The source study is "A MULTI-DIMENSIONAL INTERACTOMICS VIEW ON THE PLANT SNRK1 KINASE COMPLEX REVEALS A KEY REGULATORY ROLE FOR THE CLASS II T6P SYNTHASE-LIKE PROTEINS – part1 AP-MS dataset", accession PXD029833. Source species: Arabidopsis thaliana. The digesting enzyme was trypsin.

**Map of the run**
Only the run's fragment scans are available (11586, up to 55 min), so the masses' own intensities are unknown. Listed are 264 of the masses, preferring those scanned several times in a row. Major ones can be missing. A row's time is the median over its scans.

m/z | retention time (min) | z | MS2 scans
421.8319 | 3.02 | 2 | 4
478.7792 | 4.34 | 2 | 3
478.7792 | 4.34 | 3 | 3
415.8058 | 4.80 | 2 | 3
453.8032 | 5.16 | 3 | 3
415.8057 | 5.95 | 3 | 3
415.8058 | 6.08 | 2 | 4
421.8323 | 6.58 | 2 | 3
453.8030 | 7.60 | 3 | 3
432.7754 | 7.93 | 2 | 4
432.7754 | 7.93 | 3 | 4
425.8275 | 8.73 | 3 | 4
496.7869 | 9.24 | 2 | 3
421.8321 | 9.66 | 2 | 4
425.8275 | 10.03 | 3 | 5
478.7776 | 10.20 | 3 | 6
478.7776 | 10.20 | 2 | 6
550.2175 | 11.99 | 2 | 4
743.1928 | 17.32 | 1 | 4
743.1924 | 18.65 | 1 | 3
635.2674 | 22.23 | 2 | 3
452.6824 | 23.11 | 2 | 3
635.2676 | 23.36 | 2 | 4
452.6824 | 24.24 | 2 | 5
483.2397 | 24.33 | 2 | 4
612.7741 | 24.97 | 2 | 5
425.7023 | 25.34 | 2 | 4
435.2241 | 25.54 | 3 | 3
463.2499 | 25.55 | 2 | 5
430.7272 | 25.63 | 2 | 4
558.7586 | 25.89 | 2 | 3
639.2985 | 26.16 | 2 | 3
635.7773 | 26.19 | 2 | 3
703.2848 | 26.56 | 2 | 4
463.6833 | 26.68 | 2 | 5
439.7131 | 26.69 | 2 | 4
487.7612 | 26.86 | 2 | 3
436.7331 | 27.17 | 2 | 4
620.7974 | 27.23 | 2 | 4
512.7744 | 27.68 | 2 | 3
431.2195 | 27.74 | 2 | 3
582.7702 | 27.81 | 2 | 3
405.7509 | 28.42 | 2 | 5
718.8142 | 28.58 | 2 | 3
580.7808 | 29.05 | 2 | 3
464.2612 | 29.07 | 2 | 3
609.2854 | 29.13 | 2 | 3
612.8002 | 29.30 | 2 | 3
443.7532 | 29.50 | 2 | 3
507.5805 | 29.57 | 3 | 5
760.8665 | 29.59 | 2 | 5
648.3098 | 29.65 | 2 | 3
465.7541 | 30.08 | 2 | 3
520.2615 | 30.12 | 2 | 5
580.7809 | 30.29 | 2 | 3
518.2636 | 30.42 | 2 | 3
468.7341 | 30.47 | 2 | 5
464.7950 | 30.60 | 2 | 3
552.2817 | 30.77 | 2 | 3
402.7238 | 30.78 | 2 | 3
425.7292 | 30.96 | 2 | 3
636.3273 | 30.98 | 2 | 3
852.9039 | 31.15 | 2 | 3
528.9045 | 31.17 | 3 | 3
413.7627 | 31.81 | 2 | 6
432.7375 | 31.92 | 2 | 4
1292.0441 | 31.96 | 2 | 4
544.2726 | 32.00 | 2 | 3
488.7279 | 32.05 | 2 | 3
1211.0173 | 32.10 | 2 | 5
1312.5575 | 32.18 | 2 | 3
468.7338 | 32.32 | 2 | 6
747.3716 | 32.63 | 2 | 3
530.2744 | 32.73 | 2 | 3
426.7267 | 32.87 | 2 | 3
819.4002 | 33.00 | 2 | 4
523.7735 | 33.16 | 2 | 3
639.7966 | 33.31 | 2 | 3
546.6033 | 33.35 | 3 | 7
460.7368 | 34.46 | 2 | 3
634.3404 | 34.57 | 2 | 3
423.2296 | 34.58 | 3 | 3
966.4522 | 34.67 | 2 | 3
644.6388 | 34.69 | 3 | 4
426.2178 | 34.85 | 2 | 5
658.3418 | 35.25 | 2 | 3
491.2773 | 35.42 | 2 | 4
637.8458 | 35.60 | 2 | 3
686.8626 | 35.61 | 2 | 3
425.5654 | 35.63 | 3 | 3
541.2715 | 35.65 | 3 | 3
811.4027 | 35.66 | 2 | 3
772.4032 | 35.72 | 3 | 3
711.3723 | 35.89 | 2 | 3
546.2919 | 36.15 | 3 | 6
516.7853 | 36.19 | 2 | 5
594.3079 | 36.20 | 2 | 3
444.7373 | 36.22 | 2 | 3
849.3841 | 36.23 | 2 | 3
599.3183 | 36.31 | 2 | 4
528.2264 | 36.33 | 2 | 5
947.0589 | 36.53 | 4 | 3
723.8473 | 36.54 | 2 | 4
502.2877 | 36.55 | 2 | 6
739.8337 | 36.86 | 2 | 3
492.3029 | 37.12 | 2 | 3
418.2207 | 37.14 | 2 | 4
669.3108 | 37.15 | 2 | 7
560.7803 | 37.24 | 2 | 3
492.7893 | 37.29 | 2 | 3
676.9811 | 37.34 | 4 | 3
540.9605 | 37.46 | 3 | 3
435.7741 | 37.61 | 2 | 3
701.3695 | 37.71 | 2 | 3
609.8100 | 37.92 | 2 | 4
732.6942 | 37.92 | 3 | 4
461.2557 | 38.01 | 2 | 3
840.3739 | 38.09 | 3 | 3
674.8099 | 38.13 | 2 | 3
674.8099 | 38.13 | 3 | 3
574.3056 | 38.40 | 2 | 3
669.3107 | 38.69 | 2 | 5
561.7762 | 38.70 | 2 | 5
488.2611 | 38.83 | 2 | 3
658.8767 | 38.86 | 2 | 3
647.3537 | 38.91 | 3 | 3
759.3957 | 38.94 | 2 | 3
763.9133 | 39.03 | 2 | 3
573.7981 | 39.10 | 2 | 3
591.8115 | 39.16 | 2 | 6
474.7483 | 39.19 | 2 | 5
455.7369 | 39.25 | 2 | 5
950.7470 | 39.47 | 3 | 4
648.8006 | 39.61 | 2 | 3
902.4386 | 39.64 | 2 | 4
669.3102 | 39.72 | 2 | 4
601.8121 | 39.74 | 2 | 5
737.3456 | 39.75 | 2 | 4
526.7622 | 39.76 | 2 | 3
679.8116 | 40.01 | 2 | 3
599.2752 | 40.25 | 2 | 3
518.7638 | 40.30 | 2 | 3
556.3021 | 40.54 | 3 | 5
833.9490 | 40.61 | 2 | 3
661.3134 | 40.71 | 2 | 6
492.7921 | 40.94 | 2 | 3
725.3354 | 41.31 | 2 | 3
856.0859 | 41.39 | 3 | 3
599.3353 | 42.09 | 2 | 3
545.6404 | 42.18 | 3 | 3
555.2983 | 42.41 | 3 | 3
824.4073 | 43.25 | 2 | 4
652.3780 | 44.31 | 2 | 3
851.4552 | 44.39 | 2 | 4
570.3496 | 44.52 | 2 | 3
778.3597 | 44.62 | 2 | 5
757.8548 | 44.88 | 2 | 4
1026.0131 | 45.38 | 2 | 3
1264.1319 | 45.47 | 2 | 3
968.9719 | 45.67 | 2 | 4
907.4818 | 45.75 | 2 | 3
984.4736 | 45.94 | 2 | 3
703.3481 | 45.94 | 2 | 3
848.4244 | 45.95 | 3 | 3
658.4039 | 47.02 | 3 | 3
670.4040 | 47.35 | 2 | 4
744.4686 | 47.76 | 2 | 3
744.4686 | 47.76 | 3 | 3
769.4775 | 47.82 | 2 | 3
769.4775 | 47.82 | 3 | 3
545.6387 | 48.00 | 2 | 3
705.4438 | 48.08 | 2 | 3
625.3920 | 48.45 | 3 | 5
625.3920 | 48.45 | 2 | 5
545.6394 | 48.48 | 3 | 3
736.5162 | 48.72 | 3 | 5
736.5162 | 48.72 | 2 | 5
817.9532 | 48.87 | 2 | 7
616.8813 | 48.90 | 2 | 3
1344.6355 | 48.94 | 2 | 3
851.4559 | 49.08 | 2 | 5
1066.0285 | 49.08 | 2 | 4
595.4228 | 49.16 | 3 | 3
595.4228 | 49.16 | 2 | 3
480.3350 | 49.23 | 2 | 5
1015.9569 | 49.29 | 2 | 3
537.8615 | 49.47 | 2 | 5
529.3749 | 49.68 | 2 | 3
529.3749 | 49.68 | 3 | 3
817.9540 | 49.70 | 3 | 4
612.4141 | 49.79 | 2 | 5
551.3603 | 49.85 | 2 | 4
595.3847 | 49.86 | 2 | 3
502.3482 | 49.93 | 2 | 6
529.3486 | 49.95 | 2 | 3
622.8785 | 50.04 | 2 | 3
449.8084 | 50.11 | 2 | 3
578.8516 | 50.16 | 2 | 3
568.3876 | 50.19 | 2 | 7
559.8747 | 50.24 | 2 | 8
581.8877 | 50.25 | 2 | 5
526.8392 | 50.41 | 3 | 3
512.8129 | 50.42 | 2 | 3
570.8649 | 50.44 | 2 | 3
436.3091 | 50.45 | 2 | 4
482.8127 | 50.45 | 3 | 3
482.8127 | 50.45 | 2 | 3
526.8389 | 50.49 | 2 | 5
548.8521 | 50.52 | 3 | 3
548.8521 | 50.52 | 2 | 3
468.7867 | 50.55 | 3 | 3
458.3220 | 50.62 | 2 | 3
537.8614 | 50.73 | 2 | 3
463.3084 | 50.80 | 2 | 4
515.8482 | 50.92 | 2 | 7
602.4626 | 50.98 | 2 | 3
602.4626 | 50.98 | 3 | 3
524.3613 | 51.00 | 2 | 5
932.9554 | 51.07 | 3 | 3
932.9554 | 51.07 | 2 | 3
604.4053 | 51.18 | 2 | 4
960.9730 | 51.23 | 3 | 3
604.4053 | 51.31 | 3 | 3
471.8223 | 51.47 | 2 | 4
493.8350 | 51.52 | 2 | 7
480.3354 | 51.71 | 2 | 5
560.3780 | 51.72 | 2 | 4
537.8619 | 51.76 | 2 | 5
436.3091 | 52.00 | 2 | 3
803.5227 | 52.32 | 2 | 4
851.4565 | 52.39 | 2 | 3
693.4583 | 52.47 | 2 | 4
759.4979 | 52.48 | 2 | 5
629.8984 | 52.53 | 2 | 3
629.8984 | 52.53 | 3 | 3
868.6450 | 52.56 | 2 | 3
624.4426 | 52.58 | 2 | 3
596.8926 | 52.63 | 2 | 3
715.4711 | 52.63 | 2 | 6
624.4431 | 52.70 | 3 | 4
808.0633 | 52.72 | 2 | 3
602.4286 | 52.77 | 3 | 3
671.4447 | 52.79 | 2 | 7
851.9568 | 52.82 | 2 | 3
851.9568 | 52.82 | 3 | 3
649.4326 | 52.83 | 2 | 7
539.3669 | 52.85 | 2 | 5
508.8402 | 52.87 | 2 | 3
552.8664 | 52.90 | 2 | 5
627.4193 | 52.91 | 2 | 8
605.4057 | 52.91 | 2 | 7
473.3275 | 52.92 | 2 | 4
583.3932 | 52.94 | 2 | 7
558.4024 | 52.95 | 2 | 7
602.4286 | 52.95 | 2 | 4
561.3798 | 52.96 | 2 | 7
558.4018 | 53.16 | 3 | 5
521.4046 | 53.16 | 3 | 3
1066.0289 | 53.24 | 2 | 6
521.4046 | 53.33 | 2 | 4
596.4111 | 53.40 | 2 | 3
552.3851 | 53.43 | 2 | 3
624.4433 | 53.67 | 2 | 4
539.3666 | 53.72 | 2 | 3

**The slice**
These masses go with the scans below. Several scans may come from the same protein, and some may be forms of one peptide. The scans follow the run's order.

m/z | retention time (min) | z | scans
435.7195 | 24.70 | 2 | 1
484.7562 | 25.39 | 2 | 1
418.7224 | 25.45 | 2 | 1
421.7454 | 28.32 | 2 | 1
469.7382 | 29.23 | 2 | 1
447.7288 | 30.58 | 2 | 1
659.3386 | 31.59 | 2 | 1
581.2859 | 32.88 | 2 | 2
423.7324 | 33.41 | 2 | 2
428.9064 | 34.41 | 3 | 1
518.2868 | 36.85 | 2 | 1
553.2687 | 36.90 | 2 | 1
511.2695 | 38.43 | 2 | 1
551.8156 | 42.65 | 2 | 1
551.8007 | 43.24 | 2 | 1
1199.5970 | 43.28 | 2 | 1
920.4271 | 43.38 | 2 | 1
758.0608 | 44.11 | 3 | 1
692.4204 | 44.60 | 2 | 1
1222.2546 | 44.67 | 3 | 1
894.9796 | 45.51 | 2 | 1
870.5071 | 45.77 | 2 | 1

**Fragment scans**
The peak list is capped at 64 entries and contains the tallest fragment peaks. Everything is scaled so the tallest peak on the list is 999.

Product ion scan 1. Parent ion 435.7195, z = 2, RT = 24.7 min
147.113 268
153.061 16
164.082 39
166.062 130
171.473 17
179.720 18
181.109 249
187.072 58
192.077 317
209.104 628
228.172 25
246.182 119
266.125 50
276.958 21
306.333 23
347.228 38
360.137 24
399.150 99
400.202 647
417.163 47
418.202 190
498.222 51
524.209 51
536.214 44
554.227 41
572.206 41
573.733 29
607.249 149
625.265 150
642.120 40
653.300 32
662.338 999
Likeliest peptide: AHGEETVK - confident
Source protein: Water stress and hypersensitive response domain-containing protein (AXX17_At2g41600, A0A178VUS5)
Matched peaks: y1+ (147.113), y2+ (246.182), y3+ (347.228), y6+ (662.338), y7++ (400.202), b2+ (209.104), b3+ (266.125), b5+ (524.209), b6+ (625.265), y2-H2O+ (228.172), b6-H2O+ (607.249), a2+ (181.109), int. GE (187.072), int. GEET (417.163)

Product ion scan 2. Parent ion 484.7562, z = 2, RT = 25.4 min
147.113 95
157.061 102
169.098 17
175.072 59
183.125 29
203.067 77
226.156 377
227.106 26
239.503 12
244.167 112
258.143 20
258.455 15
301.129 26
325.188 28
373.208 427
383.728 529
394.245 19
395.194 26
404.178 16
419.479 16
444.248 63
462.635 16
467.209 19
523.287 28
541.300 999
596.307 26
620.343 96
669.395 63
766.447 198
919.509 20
Likeliest peptide: SDPKPAPEK - confident
Source protein: Protein TIC110, chloroplastic (TIC110, Q8LPR9)
Matched peaks: y1+ (147.113), y3+ (373.208), y4+ (444.248), y5+ (541.300), y6+ (669.395), y7+ (766.447), y7++ (383.728), b2+ (203.067), b6+ (596.307), y2-H2O+ (258.143), y5-H2O+ (523.287), a2+ (175.072), int. PA (169.098), int. PK (226.156), int. PKPA (394.245), int. PAPE (395.194), int. PKPAPE (620.343)

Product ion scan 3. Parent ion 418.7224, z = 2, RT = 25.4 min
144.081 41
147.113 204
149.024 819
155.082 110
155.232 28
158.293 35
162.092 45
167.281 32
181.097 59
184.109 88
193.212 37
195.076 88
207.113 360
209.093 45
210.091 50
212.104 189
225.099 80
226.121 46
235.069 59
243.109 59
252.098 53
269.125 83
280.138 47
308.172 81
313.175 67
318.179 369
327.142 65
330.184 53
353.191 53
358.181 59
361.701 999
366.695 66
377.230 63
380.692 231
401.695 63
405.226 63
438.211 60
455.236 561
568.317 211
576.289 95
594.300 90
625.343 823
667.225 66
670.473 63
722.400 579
Likeliest peptide: NPGIHGNK - confident
Source protein: Protein TIC110, chloroplastic (TIC110, Q8LPR9)
Matched peaks: y1+ (147.113), y3+ (318.179), y4+ (455.236), y5+ (568.317), y6+ (625.343), y6++ (313.175), y7+ (722.400), y7++ (361.701), b2+ (212.104), b3+ (269.125), b6+ (576.289), y4-NH3+ (438.211), y7-NH3++ (353.191), b2-NH3+ (195.076), b3-NH3+ (252.098), b6-NH3++ (280.138), a2+ (184.109), int. PG (155.082), int. GIH (308.172), int. PGIH (405.226)

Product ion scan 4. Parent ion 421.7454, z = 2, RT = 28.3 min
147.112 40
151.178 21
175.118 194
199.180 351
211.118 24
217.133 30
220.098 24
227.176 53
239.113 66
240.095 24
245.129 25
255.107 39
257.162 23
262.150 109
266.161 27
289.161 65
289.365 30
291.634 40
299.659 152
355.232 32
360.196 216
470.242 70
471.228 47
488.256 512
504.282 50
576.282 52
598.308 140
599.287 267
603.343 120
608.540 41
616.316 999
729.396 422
Likeliest peptide: ILQQANR - confident
Source protein: Dynamin-related protein 3B (DRP3B, Q8LFT2)
Matched peaks: y1+ (175.118), y2+ (289.161), y3+ (360.196), y4+ (488.256), y5+ (616.316), y6+ (729.396), b2+ (227.176), b3+ (355.232), y4-H2O+ (470.242), y4-NH3+ (471.228), y5-NH3+ (599.287), a2+ (199.180)

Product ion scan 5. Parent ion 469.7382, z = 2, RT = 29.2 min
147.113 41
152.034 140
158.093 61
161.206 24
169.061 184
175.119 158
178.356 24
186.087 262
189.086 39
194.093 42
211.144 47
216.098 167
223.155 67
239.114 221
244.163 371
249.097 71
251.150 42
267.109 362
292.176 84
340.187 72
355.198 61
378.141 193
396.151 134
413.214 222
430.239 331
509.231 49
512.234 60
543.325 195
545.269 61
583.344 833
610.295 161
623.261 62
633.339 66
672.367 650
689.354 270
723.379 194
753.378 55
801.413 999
Likeliest peptide: HEELPGTR - confident
Source protein: Dynamin-related protein 3B (DRP3B, Q8LFT2)
Matched peaks: y1+ (175.119), y4+ (430.239), y5+ (543.325), y6+ (672.367), y7+ (801.413), b2+ (267.109), b3+ (396.151), b4+ (509.231), y1-NH3+ (158.093), y4-NH3+ (413.214), b2-H2O+ (249.097), b3-H2O+ (378.141), a2+ (239.114), int. LP (211.144), int. ELP (340.187)

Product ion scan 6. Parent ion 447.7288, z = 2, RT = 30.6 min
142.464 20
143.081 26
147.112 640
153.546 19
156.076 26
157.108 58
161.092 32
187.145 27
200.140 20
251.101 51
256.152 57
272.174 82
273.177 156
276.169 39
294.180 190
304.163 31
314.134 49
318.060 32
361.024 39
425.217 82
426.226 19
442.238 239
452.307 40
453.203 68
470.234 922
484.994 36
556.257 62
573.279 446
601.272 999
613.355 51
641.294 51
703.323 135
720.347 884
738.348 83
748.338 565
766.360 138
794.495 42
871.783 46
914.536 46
Likeliest peptide: RPSEMFK - confident
Source protein: Pentatricopeptide repeat-containing protein At1g15480, mitochondrial (At1g15480, Q9XI21)
Matched peaks: y1+ (147.112), y2+ (294.180), y3+ (425.217), y5+ (641.294), y6+ (738.348), b4+ (470.234), b5+ (601.272), b6+ (748.338), y2-H2O+ (276.169), b4-NH3+ (453.203), a4+ (442.238), a5+ (573.279), a6+ (720.347), int. PSE (314.134)

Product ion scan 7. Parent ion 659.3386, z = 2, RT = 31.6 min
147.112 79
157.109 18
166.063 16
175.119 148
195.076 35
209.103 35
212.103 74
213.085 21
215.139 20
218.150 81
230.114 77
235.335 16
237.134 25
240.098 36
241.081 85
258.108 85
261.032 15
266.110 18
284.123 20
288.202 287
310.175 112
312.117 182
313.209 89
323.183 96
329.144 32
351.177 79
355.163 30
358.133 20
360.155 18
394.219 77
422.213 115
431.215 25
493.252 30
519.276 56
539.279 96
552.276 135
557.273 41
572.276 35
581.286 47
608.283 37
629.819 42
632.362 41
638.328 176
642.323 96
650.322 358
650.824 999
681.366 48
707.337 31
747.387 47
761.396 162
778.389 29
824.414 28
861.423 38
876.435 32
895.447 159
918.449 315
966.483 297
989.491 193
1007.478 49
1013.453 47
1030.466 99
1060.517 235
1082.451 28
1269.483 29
Likeliest peptide: RREDNMVEIR - probable
Source protein: Importin subunit alpha-2 (IMPA2, F4JL11) (or a close relative)
Matched peaks: y1+ (175.119), y2+ (288.202), y6+ (761.396), y9++ (581.286), b2+ (313.209), b4+ (557.273), b8+ (1030.466), b9++ (572.276), y1-H2O+ (157.109), b8-NH3+ (1013.453), precursor-NH3++ (650.824)
Probable second peptide in the scan: GGVHAADVATQYK, charge 2, m/z 658.83; its peaks: y1+ (147.112), y2+ (310.175), b4+ (351.177), b5+ (422.213), b6+ (493.252), y4+ (539.279), y7+ (824.414), y8+ (895.447), y9+ (966.483)

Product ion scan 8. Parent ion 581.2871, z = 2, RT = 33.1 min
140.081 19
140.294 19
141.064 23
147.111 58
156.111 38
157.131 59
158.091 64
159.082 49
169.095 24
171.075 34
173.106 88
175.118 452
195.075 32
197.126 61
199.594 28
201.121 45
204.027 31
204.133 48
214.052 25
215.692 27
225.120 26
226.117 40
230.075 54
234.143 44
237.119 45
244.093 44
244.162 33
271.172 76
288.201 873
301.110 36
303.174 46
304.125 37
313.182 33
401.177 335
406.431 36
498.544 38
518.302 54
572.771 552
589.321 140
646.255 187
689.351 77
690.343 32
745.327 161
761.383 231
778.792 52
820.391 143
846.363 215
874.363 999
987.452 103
Relative to scan 7, the neutral mass is about 156.10 Da lighter. Recurring here: that scan's y1+, y2+ and y6+. Shifted by that mass: that scan's b4+ to 401.177 (b3+ here), b8+ to 874.363 (b7+ here).
Likeliest peptide: REDNMVEIR - confident
Source protein: Importin subunit alpha-2 (IMPA2, F4JL11) (or a close relative)
Matched peaks: y1+ (175.118), y2+ (288.201), y6+ (761.383), b3+ (401.177), b5+ (646.255), b6+ (745.327), b7+ (874.363), b8+ (987.452), y1-NH3+ (158.091), y2-NH3+ (271.172), precursor-NH3++ (572.771), int. DN (230.075)

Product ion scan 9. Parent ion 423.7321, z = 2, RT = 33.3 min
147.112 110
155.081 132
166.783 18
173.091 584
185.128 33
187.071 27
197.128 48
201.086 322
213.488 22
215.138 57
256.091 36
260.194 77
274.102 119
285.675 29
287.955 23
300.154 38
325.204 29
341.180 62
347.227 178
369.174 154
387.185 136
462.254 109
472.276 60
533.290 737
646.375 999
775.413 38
Likeliest peptide: AEIADSIK - confident
Source protein: Water stress and hypersensitive response domain-containing protein (AXX17_At2g41600, A0A178VUS5)
Matched peaks: y1+ (147.112), y2+ (260.194), y3+ (347.227), y4+ (462.254), y5+ (533.290), y6+ (646.375), y7+ (775.413), b2+ (201.086), a2+ (173.091), int. IA (185.128), int. AD (187.071), int. ADS-H2O (256.091), int. ADS (274.102), int. IAD (300.154), int. IADS (387.185)

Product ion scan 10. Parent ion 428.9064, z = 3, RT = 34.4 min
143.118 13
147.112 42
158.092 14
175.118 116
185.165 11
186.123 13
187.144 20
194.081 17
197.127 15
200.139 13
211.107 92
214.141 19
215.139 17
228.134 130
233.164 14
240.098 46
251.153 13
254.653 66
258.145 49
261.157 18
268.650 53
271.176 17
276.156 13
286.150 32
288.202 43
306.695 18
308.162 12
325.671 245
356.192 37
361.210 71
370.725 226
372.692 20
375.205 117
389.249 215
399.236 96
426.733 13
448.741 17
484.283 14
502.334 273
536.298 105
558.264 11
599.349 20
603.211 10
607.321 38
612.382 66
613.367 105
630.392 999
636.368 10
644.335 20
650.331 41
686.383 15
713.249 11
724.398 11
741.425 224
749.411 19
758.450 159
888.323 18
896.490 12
Likeliest peptide: RELHNVFIEK - confident
Source protein: Dynamin-related protein 3B (DRP3B, Q8LFT2)
Matched peaks: y1+ (147.112), y2+ (276.156), b2+ (286.150), b3+ (399.236), b4+ (536.298), b4++ (268.650), b5+ (650.331), b5++ (325.671), b6+ (749.411), b6++ (375.205), b7+ (896.490), b7++ (448.741), y2-H2O+ (258.145)
Probable second peptide in the scan: VQQITIR, charge 2, m/z 429.26; its peaks: y1+ (175.118), b2+ (228.134), y2+ (288.202), b3+ (356.192), y3+ (389.249), y4+ (502.334), y5+ (630.392), y6+ (758.450)

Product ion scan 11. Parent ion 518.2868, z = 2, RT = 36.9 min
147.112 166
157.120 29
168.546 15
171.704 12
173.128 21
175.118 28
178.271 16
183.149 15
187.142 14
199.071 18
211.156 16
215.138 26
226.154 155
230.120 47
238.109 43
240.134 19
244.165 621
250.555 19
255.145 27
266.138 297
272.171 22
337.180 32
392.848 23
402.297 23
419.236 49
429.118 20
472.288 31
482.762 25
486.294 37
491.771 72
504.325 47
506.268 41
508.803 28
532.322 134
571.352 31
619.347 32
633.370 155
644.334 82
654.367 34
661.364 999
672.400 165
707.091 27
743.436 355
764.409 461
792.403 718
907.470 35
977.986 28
Likeliest peptide: RVYIEMPK - probable
Source protein: Small ribosomal subunit protein mS86 (rPPR1) (PPR336, Q8LE47) (or a close relative)
Matched peaks: y1+ (147.112), y2+ (244.165), b3+ (419.236), b4+ (532.322), b5+ (661.364), b6+ (792.403), y2-H2O+ (226.154), b5-NH3+ (644.334), a4+ (504.325), a5+ (633.370), a6+ (764.409)

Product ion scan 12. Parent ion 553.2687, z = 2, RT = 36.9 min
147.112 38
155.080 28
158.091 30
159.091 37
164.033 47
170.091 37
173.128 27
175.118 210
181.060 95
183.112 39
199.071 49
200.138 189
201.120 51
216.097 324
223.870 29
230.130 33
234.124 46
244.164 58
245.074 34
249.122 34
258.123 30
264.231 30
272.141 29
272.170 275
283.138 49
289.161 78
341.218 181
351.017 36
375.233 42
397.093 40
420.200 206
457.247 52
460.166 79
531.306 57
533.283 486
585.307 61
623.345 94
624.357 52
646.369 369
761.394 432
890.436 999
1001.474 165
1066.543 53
Likeliest peptide: SQEDILMNR - confident
Source protein: Dynamin-related protein 3B (DRP3B, Q8LFT2)
Matched peaks: y1+ (175.118), y2+ (289.161), y3+ (420.200), y4+ (533.283), y5+ (646.369), y6+ (761.394), y7+ (890.436), b2+ (216.097), b4+ (460.166), y1-NH3+ (158.091), y8-NH3+ (1001.474), b2-NH3+ (199.071), int. ED (245.074)

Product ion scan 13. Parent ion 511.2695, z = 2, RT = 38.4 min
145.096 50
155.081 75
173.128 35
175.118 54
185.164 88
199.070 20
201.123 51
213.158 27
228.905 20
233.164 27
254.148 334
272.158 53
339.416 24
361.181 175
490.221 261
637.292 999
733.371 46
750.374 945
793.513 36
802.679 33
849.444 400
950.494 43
Likeliest peptide: no reliable match

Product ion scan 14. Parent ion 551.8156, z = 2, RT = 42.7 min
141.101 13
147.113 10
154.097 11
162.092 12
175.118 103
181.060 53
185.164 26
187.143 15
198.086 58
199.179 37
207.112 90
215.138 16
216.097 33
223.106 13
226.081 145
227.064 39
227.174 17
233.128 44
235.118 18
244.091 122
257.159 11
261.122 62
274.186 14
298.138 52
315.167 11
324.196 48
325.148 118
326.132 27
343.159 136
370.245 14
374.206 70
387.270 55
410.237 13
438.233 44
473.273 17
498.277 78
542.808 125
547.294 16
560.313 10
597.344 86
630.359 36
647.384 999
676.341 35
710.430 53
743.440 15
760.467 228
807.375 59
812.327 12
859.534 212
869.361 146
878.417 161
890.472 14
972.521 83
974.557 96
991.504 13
Likeliest peptide: QDVLPYLVR - confident
Source protein: Translation initiation factor eIF2B subunit gamma (At5g19485, Q1G3F7)
Matched peaks: y1+ (175.118), y2+ (274.186), y3+ (387.270), y5+ (647.384), y5++ (324.196), y6+ (760.467), y7+ (859.534), y8+ (974.557), b2+ (244.091), b3+ (343.159), y2-NH3+ (257.159), y3-NH3+ (370.245), y5-NH3+ (630.359), y6-NH3+ (743.440), b2-H2O+ (226.081), b2-NH3+ (227.064), b3-H2O+ (325.148), b3-NH3+ (326.132), b4-H2O+ (438.233), a2+ (216.097), a3+ (315.167), precursor-H2O++ (542.808), int. PY-CO (233.128), int. PY (261.122), int. LPY (374.206), int. VLPY (473.273)
Probable second peptide in the scan: GSGGASYVDFLVSVHR, charge 3, m/z 550.95; its peaks: y4+ (498.277), y5+ (597.344), y6+ (710.430), y8+ (972.521)

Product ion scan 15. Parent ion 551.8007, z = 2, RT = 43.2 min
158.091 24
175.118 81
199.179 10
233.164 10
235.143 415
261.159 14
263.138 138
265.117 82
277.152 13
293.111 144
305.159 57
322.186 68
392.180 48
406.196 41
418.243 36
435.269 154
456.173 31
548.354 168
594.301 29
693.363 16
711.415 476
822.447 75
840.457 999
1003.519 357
Likeliest peptide: VYEYILFR - confident
Source protein: Protein decapping 5 (DCP5, Q9C658)
Matched peaks: y1+ (175.118), y2+ (322.186), y3+ (435.269), y4+ (548.354), y5+ (711.415), y6+ (840.457), y7+ (1003.519), b2+ (263.138), b3+ (392.180), y1-NH3+ (158.091), y2-NH3+ (305.159), y3-NH3+ (418.243), y6-H2O+ (822.447), a2+ (235.143), int. LF-CO (233.164), int. LF (261.159), int. YE-CO (265.117), int. YI (277.152), int. YE (293.111), int. EYI (406.196), int. YEY (456.173)

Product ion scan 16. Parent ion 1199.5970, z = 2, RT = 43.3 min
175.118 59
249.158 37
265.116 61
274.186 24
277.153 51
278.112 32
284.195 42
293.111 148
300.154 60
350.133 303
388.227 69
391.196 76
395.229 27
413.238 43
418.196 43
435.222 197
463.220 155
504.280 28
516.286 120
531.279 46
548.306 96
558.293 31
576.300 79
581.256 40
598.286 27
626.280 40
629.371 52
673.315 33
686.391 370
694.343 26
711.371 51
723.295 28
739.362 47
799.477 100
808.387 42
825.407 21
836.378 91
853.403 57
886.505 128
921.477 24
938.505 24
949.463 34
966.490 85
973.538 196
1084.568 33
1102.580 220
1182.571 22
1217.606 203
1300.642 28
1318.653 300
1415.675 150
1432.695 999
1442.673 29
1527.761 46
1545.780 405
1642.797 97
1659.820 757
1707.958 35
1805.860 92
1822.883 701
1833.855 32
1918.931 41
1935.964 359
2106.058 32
Likeliest peptide: YEGILYNINTDESSIGLQNVR - confident
Source protein: Protein decapping 5 (DCP5, Q9C658)
Matched peaks: y1+ (175.118), y2+ (274.186), y3+ (388.227), y4+ (516.286), y5+ (629.371), y6+ (686.391), y7+ (799.477), y8+ (886.505), y9+ (973.538), y10+ (1102.580), y11+ (1217.606), y12+ (1318.653), y13+ (1432.695), y14+ (1545.780), y15+ (1659.820), y16+ (1822.883), y17+ (1935.964), y19+ (2106.058), b2+ (293.111), b3+ (350.133), b4+ (463.220), b5+ (576.300), b6+ (739.362), b7+ (853.403), b8+ (966.490), y10-H2O+ (1084.568), y12-H2O+ (1300.642), y13-NH3+ (1415.675), y14-H2O+ (1527.761), y15-NH3+ (1642.797), y16-NH3+ (1805.860), y17-NH3+ (1918.931), b5-H2O+ (558.293), b7-NH3+ (836.378), b8-NH3+ (949.463), a2+ (265.116), a4+ (435.222), a5+ (548.306), a6+ (711.371), a7+ (825.407), int. LY-CO (249.158), int. LY (277.153), int. YN (278.112), int. GIL (284.195), int. EGI (300.154), int. LYN (391.196), int. EGIL (413.238), int. ILYN (504.280)

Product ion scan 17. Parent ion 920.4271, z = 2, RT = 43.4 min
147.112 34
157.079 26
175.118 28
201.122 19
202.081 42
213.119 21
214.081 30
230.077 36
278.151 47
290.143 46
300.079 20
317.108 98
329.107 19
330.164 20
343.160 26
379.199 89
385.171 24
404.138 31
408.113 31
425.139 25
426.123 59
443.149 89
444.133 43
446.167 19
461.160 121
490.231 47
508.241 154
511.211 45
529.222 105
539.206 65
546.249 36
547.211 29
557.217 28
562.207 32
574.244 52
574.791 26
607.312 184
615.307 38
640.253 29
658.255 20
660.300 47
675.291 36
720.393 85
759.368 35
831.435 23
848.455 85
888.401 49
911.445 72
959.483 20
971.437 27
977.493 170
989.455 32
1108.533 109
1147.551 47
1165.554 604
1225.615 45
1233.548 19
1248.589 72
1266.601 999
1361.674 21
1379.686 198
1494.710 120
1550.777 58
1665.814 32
Likeliest peptide: GSSNDITGMEQIVETMK - confident
Source protein: Pentatricopeptide repeat-containing protein At1g15480, mitochondrial (At1g15480, Q9XI21)
Matched peaks: y1+ (147.112), y2+ (278.151), y3+ (379.199), y4+ (508.241), y5+ (607.312), y6+ (720.393), y7+ (848.455), y8+ (977.493), y9+ (1108.533), y10+ (1165.554), y11+ (1266.601), y12+ (1379.686), y13+ (1494.710), b5+ (461.160), b6+ (574.244), b7+ (675.291), b12+ (1233.548), y4-H2O+ (490.231), y8-H2O+ (959.483), y10-H2O+ (1147.551), y11-H2O+ (1248.589), y12-H2O+ (1361.674), b3-H2O+ (214.081), b4-NH3+ (329.107), b5-H2O+ (443.149), b5-NH3+ (444.133), b6-NH3+ (557.217), a6+ (546.249), int. SN (202.081), int. ND (230.077), int. SND (317.108), int. DIT (330.164), int. NDI (343.160), int. SSND (404.138), int. GMEQ (446.167)

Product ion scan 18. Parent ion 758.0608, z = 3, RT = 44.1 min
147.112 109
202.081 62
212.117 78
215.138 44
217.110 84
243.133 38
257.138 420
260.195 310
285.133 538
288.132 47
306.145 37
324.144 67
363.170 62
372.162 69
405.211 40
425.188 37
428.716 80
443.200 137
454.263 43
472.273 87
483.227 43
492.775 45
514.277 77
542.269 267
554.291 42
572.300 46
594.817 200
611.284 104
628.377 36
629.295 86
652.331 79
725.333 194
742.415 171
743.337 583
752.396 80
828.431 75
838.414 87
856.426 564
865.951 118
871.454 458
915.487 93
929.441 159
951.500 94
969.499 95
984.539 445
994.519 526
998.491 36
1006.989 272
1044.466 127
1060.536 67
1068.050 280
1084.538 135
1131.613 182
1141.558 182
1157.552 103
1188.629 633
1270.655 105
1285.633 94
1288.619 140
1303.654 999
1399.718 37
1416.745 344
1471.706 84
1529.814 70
Likeliest peptide: HFSAVSNLLDGFIENRPDLK - confident
Source protein: Small ribosomal subunit protein mS86 (rPPR1) (PPR336, Q8LE47)
Matched peaks: y1+ (147.112), y2+ (260.195), y4+ (472.273), y5+ (628.377), y6+ (742.415), y7+ (871.454), y8+ (984.539), y8++ (492.775), y9+ (1131.613), y10+ (1188.629), y10++ (594.817), y11+ (1303.654), y11++ (652.331), y12+ (1416.745), y13+ (1529.814), y15++ (865.951), y16++ (915.487), y18++ (994.519), y19++ (1068.050), b2+ (285.133), b3+ (372.162), b4+ (443.200), b5+ (542.269), b6+ (629.295), b7+ (743.337), b8+ (856.426), b8++ (428.716), b9+ (969.499), b10+ (1084.538), b11+ (1141.558), b12+ (1288.619), b18++ (1006.989), y4-H2O+ (454.263), y11-H2O+ (1285.633), y12-NH3+ (1399.718), b4-H2O+ (425.188), b6-H2O+ (611.284), b6-H2O++ (306.145), b7-H2O+ (725.333), b7-H2O++ (363.170), b8-H2O+ (838.414), b9-H2O+ (951.500), a2+ (257.138), a5+ (514.277), a8+ (828.431), int. SN (202.081), int. IE-CO (215.138), int. IE (243.133), int. FSAV (405.211), int. NRPD (483.227)

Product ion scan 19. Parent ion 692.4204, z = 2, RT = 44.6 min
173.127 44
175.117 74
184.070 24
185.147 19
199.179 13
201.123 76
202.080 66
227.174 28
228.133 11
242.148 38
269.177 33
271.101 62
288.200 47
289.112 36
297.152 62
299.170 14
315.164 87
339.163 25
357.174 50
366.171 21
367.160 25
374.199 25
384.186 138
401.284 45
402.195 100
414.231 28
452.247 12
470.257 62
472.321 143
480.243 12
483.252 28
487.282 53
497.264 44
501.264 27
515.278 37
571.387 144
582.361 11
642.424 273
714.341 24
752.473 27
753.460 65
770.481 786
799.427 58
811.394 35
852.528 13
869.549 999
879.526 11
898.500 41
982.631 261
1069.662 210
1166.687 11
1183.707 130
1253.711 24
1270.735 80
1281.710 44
Likeliest peptide: LSNSLVQAVALLR - confident
Source protein: Protein TIC110, chloroplastic (TIC110, Q8LPR9)
Matched peaks: y1+ (175.117), y2+ (288.200), y3+ (401.284), y4+ (472.321), y5+ (571.387), y6+ (642.424), y7+ (770.481), y8+ (869.549), y9+ (982.631), y10+ (1069.662), y11+ (1183.707), y12+ (1270.735), b2+ (201.123), b3+ (315.164), b4+ (402.195), b5+ (515.278), y7-NH3+ (753.460), y8-NH3+ (852.528), y11-NH3+ (1166.687), y12-NH3+ (1253.711), b3-H2O+ (297.152), b4-H2O+ (384.186), b5-H2O+ (497.264), a2+ (173.127), a4+ (374.199), a5+ (487.282), int. SN-H2O (184.070), int. LL-CO (199.179), int. SN (202.080), int. LL (227.174), int. VQ (228.133), int. AVA (242.148), int. SNS-H2O (271.101), int. SNS (289.112), int. VQA (299.170), int. NSLV (414.231)

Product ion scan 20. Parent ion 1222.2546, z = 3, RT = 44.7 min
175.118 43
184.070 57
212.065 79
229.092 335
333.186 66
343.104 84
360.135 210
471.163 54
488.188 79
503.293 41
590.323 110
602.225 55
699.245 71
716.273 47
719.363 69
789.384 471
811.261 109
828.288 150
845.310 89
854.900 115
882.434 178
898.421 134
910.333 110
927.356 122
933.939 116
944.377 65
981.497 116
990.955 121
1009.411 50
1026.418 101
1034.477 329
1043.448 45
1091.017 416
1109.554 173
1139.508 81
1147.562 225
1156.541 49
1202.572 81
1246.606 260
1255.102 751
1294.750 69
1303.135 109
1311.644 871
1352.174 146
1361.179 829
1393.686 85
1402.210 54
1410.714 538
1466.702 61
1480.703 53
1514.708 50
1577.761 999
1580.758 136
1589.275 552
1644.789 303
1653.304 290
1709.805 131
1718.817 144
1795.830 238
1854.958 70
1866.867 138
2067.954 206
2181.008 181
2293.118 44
Likeliest peptide: NNMQNNEVVLSQILSNASMPSFHQVYESGLGTR - confident
Source protein: Translation initiation factor eIF2B subunit gamma (At5g19485, Q1G3F7)
Matched peaks: y1+ (175.118), y3+ (333.186), y5+ (503.293), y6+ (590.323), y7+ (719.363), y8+ (882.434), y9+ (981.497), y10+ (1109.554), y11+ (1246.606), y12+ (1393.686), y13+ (1480.703), y14+ (1577.761), y14++ (789.384), y15++ (854.900), y16+ (1795.830), y16++ (898.421), y17+ (1866.867), y17++ (933.939), y18++ (990.955), y19+ (2067.954), y19++ (1034.477), y20+ (2181.008), y20++ (1091.017), y21++ (1147.562), y23++ (1255.102), y24++ (1311.644), y25++ (1361.179), y26++ (1410.714), y29++ (1589.275), y30++ (1653.304), y31++ (1718.817), b2+ (229.092), b3+ (360.135), b4+ (488.188), b5+ (602.225), b6+ (716.273), b7+ (845.310), b8+ (944.377), b9+ (1043.448), b10+ (1156.541), y22-H2O++ (1202.572), y24-NH3++ (1303.135), y25-H2O++ (1352.174), y26-NH3++ (1402.210), y30-NH3++ (1644.789), y31-H2O++ (1709.805), b2-NH3+ (212.065), b3-NH3+ (343.104), b4-NH3+ (471.163), b6-NH3+ (699.245), b7-NH3+ (828.288), b8-NH3+ (927.356), b9-NH3+ (1026.418), b10-NH3+ (1139.508), b13-H2O+ (1466.702), b14-NH3+ (1580.758)

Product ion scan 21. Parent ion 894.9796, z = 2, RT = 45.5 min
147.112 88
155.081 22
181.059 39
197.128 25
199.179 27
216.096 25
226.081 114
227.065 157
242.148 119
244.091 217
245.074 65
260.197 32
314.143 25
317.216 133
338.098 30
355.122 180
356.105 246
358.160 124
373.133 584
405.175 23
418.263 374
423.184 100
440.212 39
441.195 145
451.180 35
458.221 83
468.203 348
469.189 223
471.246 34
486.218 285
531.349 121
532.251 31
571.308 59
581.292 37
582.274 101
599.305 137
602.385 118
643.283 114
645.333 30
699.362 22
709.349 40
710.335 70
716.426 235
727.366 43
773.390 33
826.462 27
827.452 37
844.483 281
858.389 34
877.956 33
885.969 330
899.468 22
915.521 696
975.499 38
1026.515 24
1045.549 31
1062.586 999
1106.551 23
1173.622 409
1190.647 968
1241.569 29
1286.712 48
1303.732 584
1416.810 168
Likeliest peptide: QDELLQFAQNAITGLK - confident
Source protein: At5g13560 (At5g13560, Q8GY46)
Matched peaks: y1+ (147.112), y2+ (260.197), y3+ (317.216), y4+ (418.263), y5+ (531.349), y6+ (602.385), y7+ (716.426), y8+ (844.483), y9+ (915.521), y10+ (1062.586), y11+ (1190.647), y12+ (1303.732), y13+ (1416.810), b2+ (244.091), b3+ (373.133), b4+ (486.218), b5+ (599.305), b6+ (727.366), y8-NH3+ (827.452), y11-NH3+ (1173.622), y12-NH3+ (1286.712), b2-H2O+ (226.081), b2-NH3+ (227.065), b3-H2O+ (355.122), b3-NH3+ (356.105), b4-H2O+ (468.203), b4-NH3+ (469.189), b5-H2O+ (581.292), b5-NH3+ (582.274), b6-H2O+ (709.349), b6-NH3+ (710.335), b11-NH3+ (1241.569), a2+ (216.096), a4+ (458.221), a5+ (571.308), a6+ (699.362), precursor-H2O++ (885.969), int. LQ (242.148), int. DE (245.074), int. AQN (314.143), int. DEL (358.160)

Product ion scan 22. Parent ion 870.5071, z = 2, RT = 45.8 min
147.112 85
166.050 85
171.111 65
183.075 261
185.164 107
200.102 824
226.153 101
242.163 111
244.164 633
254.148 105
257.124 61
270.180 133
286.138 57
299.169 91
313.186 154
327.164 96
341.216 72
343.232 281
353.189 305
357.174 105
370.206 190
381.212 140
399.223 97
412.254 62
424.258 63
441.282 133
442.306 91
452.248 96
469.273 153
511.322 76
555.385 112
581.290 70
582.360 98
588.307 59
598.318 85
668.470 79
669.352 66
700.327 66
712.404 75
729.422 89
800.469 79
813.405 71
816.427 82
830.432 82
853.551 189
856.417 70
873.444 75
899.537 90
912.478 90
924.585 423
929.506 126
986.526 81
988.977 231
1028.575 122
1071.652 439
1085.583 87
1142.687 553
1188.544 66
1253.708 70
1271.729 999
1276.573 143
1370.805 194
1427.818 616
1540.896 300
Likeliest peptide: AQLGVEAFANALLVVPK - confident
Source protein: T-complex protein 1 subunit zeta 1 (CCT6A, Q9M888) (or a close relative)
Matched peaks: y1+ (147.112), y2+ (244.164), y3+ (343.232), y4+ (442.306), y5+ (555.385), y6+ (668.470), y8+ (853.551), y9+ (924.585), y10+ (1071.652), y11+ (1142.687), y12+ (1271.729), y13+ (1370.805), y14+ (1427.818), y15+ (1540.896), b2+ (200.102), b3+ (313.186), b4+ (370.206), b5+ (469.273), b6+ (598.318), b7+ (669.352), b8+ (816.427), y2-H2O+ (226.153), y12-H2O+ (1253.708), b2-NH3+ (183.075), b5-NH3+ (452.248), b6-NH3+ (581.290), a5+ (441.282), int. LG (171.111), int. ANA (257.124), int. LGV (270.180), int. GVE (286.138), int. QLG (299.169), int. GVEA (357.174), int. LGVE (399.223), int. NALL (412.254)

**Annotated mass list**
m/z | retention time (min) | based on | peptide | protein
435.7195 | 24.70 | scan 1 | AHGEETVK | Water stress and hypersensitive response domain-containing protein (A0A178VUS5)
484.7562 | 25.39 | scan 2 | SDPKPAPEK | TIC110
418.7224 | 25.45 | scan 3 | NPGIHGNK | TIC110
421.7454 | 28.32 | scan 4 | ILQQANR | DRP3B
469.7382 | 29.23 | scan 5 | HEELPGTR | DRP3B
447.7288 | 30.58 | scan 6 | RPSEMFK | At1g15480
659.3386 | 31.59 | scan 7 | RREDNMVEIR | IMPA2 (or a close relative)
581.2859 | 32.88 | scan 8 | REDNMVEIR | IMPA2 (or a close relative)
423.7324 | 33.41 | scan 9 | AEIADSIK | Water stress and hypersensitive response domain-containing protein (A0A178VUS5)
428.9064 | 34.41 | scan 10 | RELHNVFIEK | DRP3B
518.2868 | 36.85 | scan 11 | RVYIEMPK | PPR336 (or a close relative)
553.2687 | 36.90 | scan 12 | SQEDILMNR | DRP3B
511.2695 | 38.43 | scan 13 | no label | -
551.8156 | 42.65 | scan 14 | QDVLPYLVR | Translation initiation factor eIF2B subunit gamma (Q1G3F7)
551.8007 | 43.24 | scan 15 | VYEYILFR | DCP5
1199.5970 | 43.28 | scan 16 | YEGILYNINTDESSIGLQNVR | DCP5
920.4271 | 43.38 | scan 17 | GSSNDITGMEQIVETMK | At1g15480
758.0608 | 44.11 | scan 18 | HFSAVSNLLDGFIENRPDLK | PPR336
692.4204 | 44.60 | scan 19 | LSNSLVQAVALLR | TIC110
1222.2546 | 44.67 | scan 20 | NNMQNNEVVLSQILSNASMPSFHQVYESGLGTR | Translation initiation factor eIF2B subunit gamma (Q1G3F7)
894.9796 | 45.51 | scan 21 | QDELLQFAQNAITGLK | At5g13560 (Q8GY46)
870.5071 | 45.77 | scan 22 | AQLGVEAFANALLVVPK | CCT6A (or a close relative)

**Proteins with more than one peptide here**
- Scans 1 and 9: 2 peptides of Water stress and hypersensitive response domain-containing protein (AXX17_At2g41600, A0A178VUS5). These scans cover residues 128-135 and 244-251 of its 325 residues.
- Scans 2, 3 and 19: 3 peptides of Protein TIC110, chloroplastic (TIC110, Q8LPR9). These scans cover residues 67-74, 915-927 and 971-979 of its 1016 residues.
- Scans 4, 5, 10 and 12: 4 peptides of Dynamin-related protein 3B (DRP3B, Q8LFT2). These scans cover residues 259-267, 690-699, 729-735 and 759-766 of its 780 residues.
- Scans 6 and 17: 2 peptides of Pentatricopeptide repeat-containing protein At1g15480, mitochondrial (At1g15480, Q9XI21). These scans cover residues 126-132 and 307-323 of its 594 residues.
- Scans 7 and 8: 2 peptides of Importin subunit alpha-2 (IMPA2, F4JL11). These scans cover residues 28-37 of its 535 residues. Each could also come from a close relative.
- Scans 11 and 18: 2 peptides of Small ribosomal subunit protein mS86 (rPPR1) (PPR336, Q8LE47). These scans cover residues 95-114 and 172-179 of its 408 residues. 1 of the peptides could also come from a close relative.
- Scans 14 and 20: 2 peptides of Translation initiation factor eIF2B subunit gamma (At5g19485, Q1G3F7). These scans cover residues 235-243 and 267-299 of its 456 residues.
- Scans 15 and 16: 2 peptides of Protein decapping 5 (DCP5, Q9C658). These scans cover residues 32-52 and 72-79 of its 611 residues.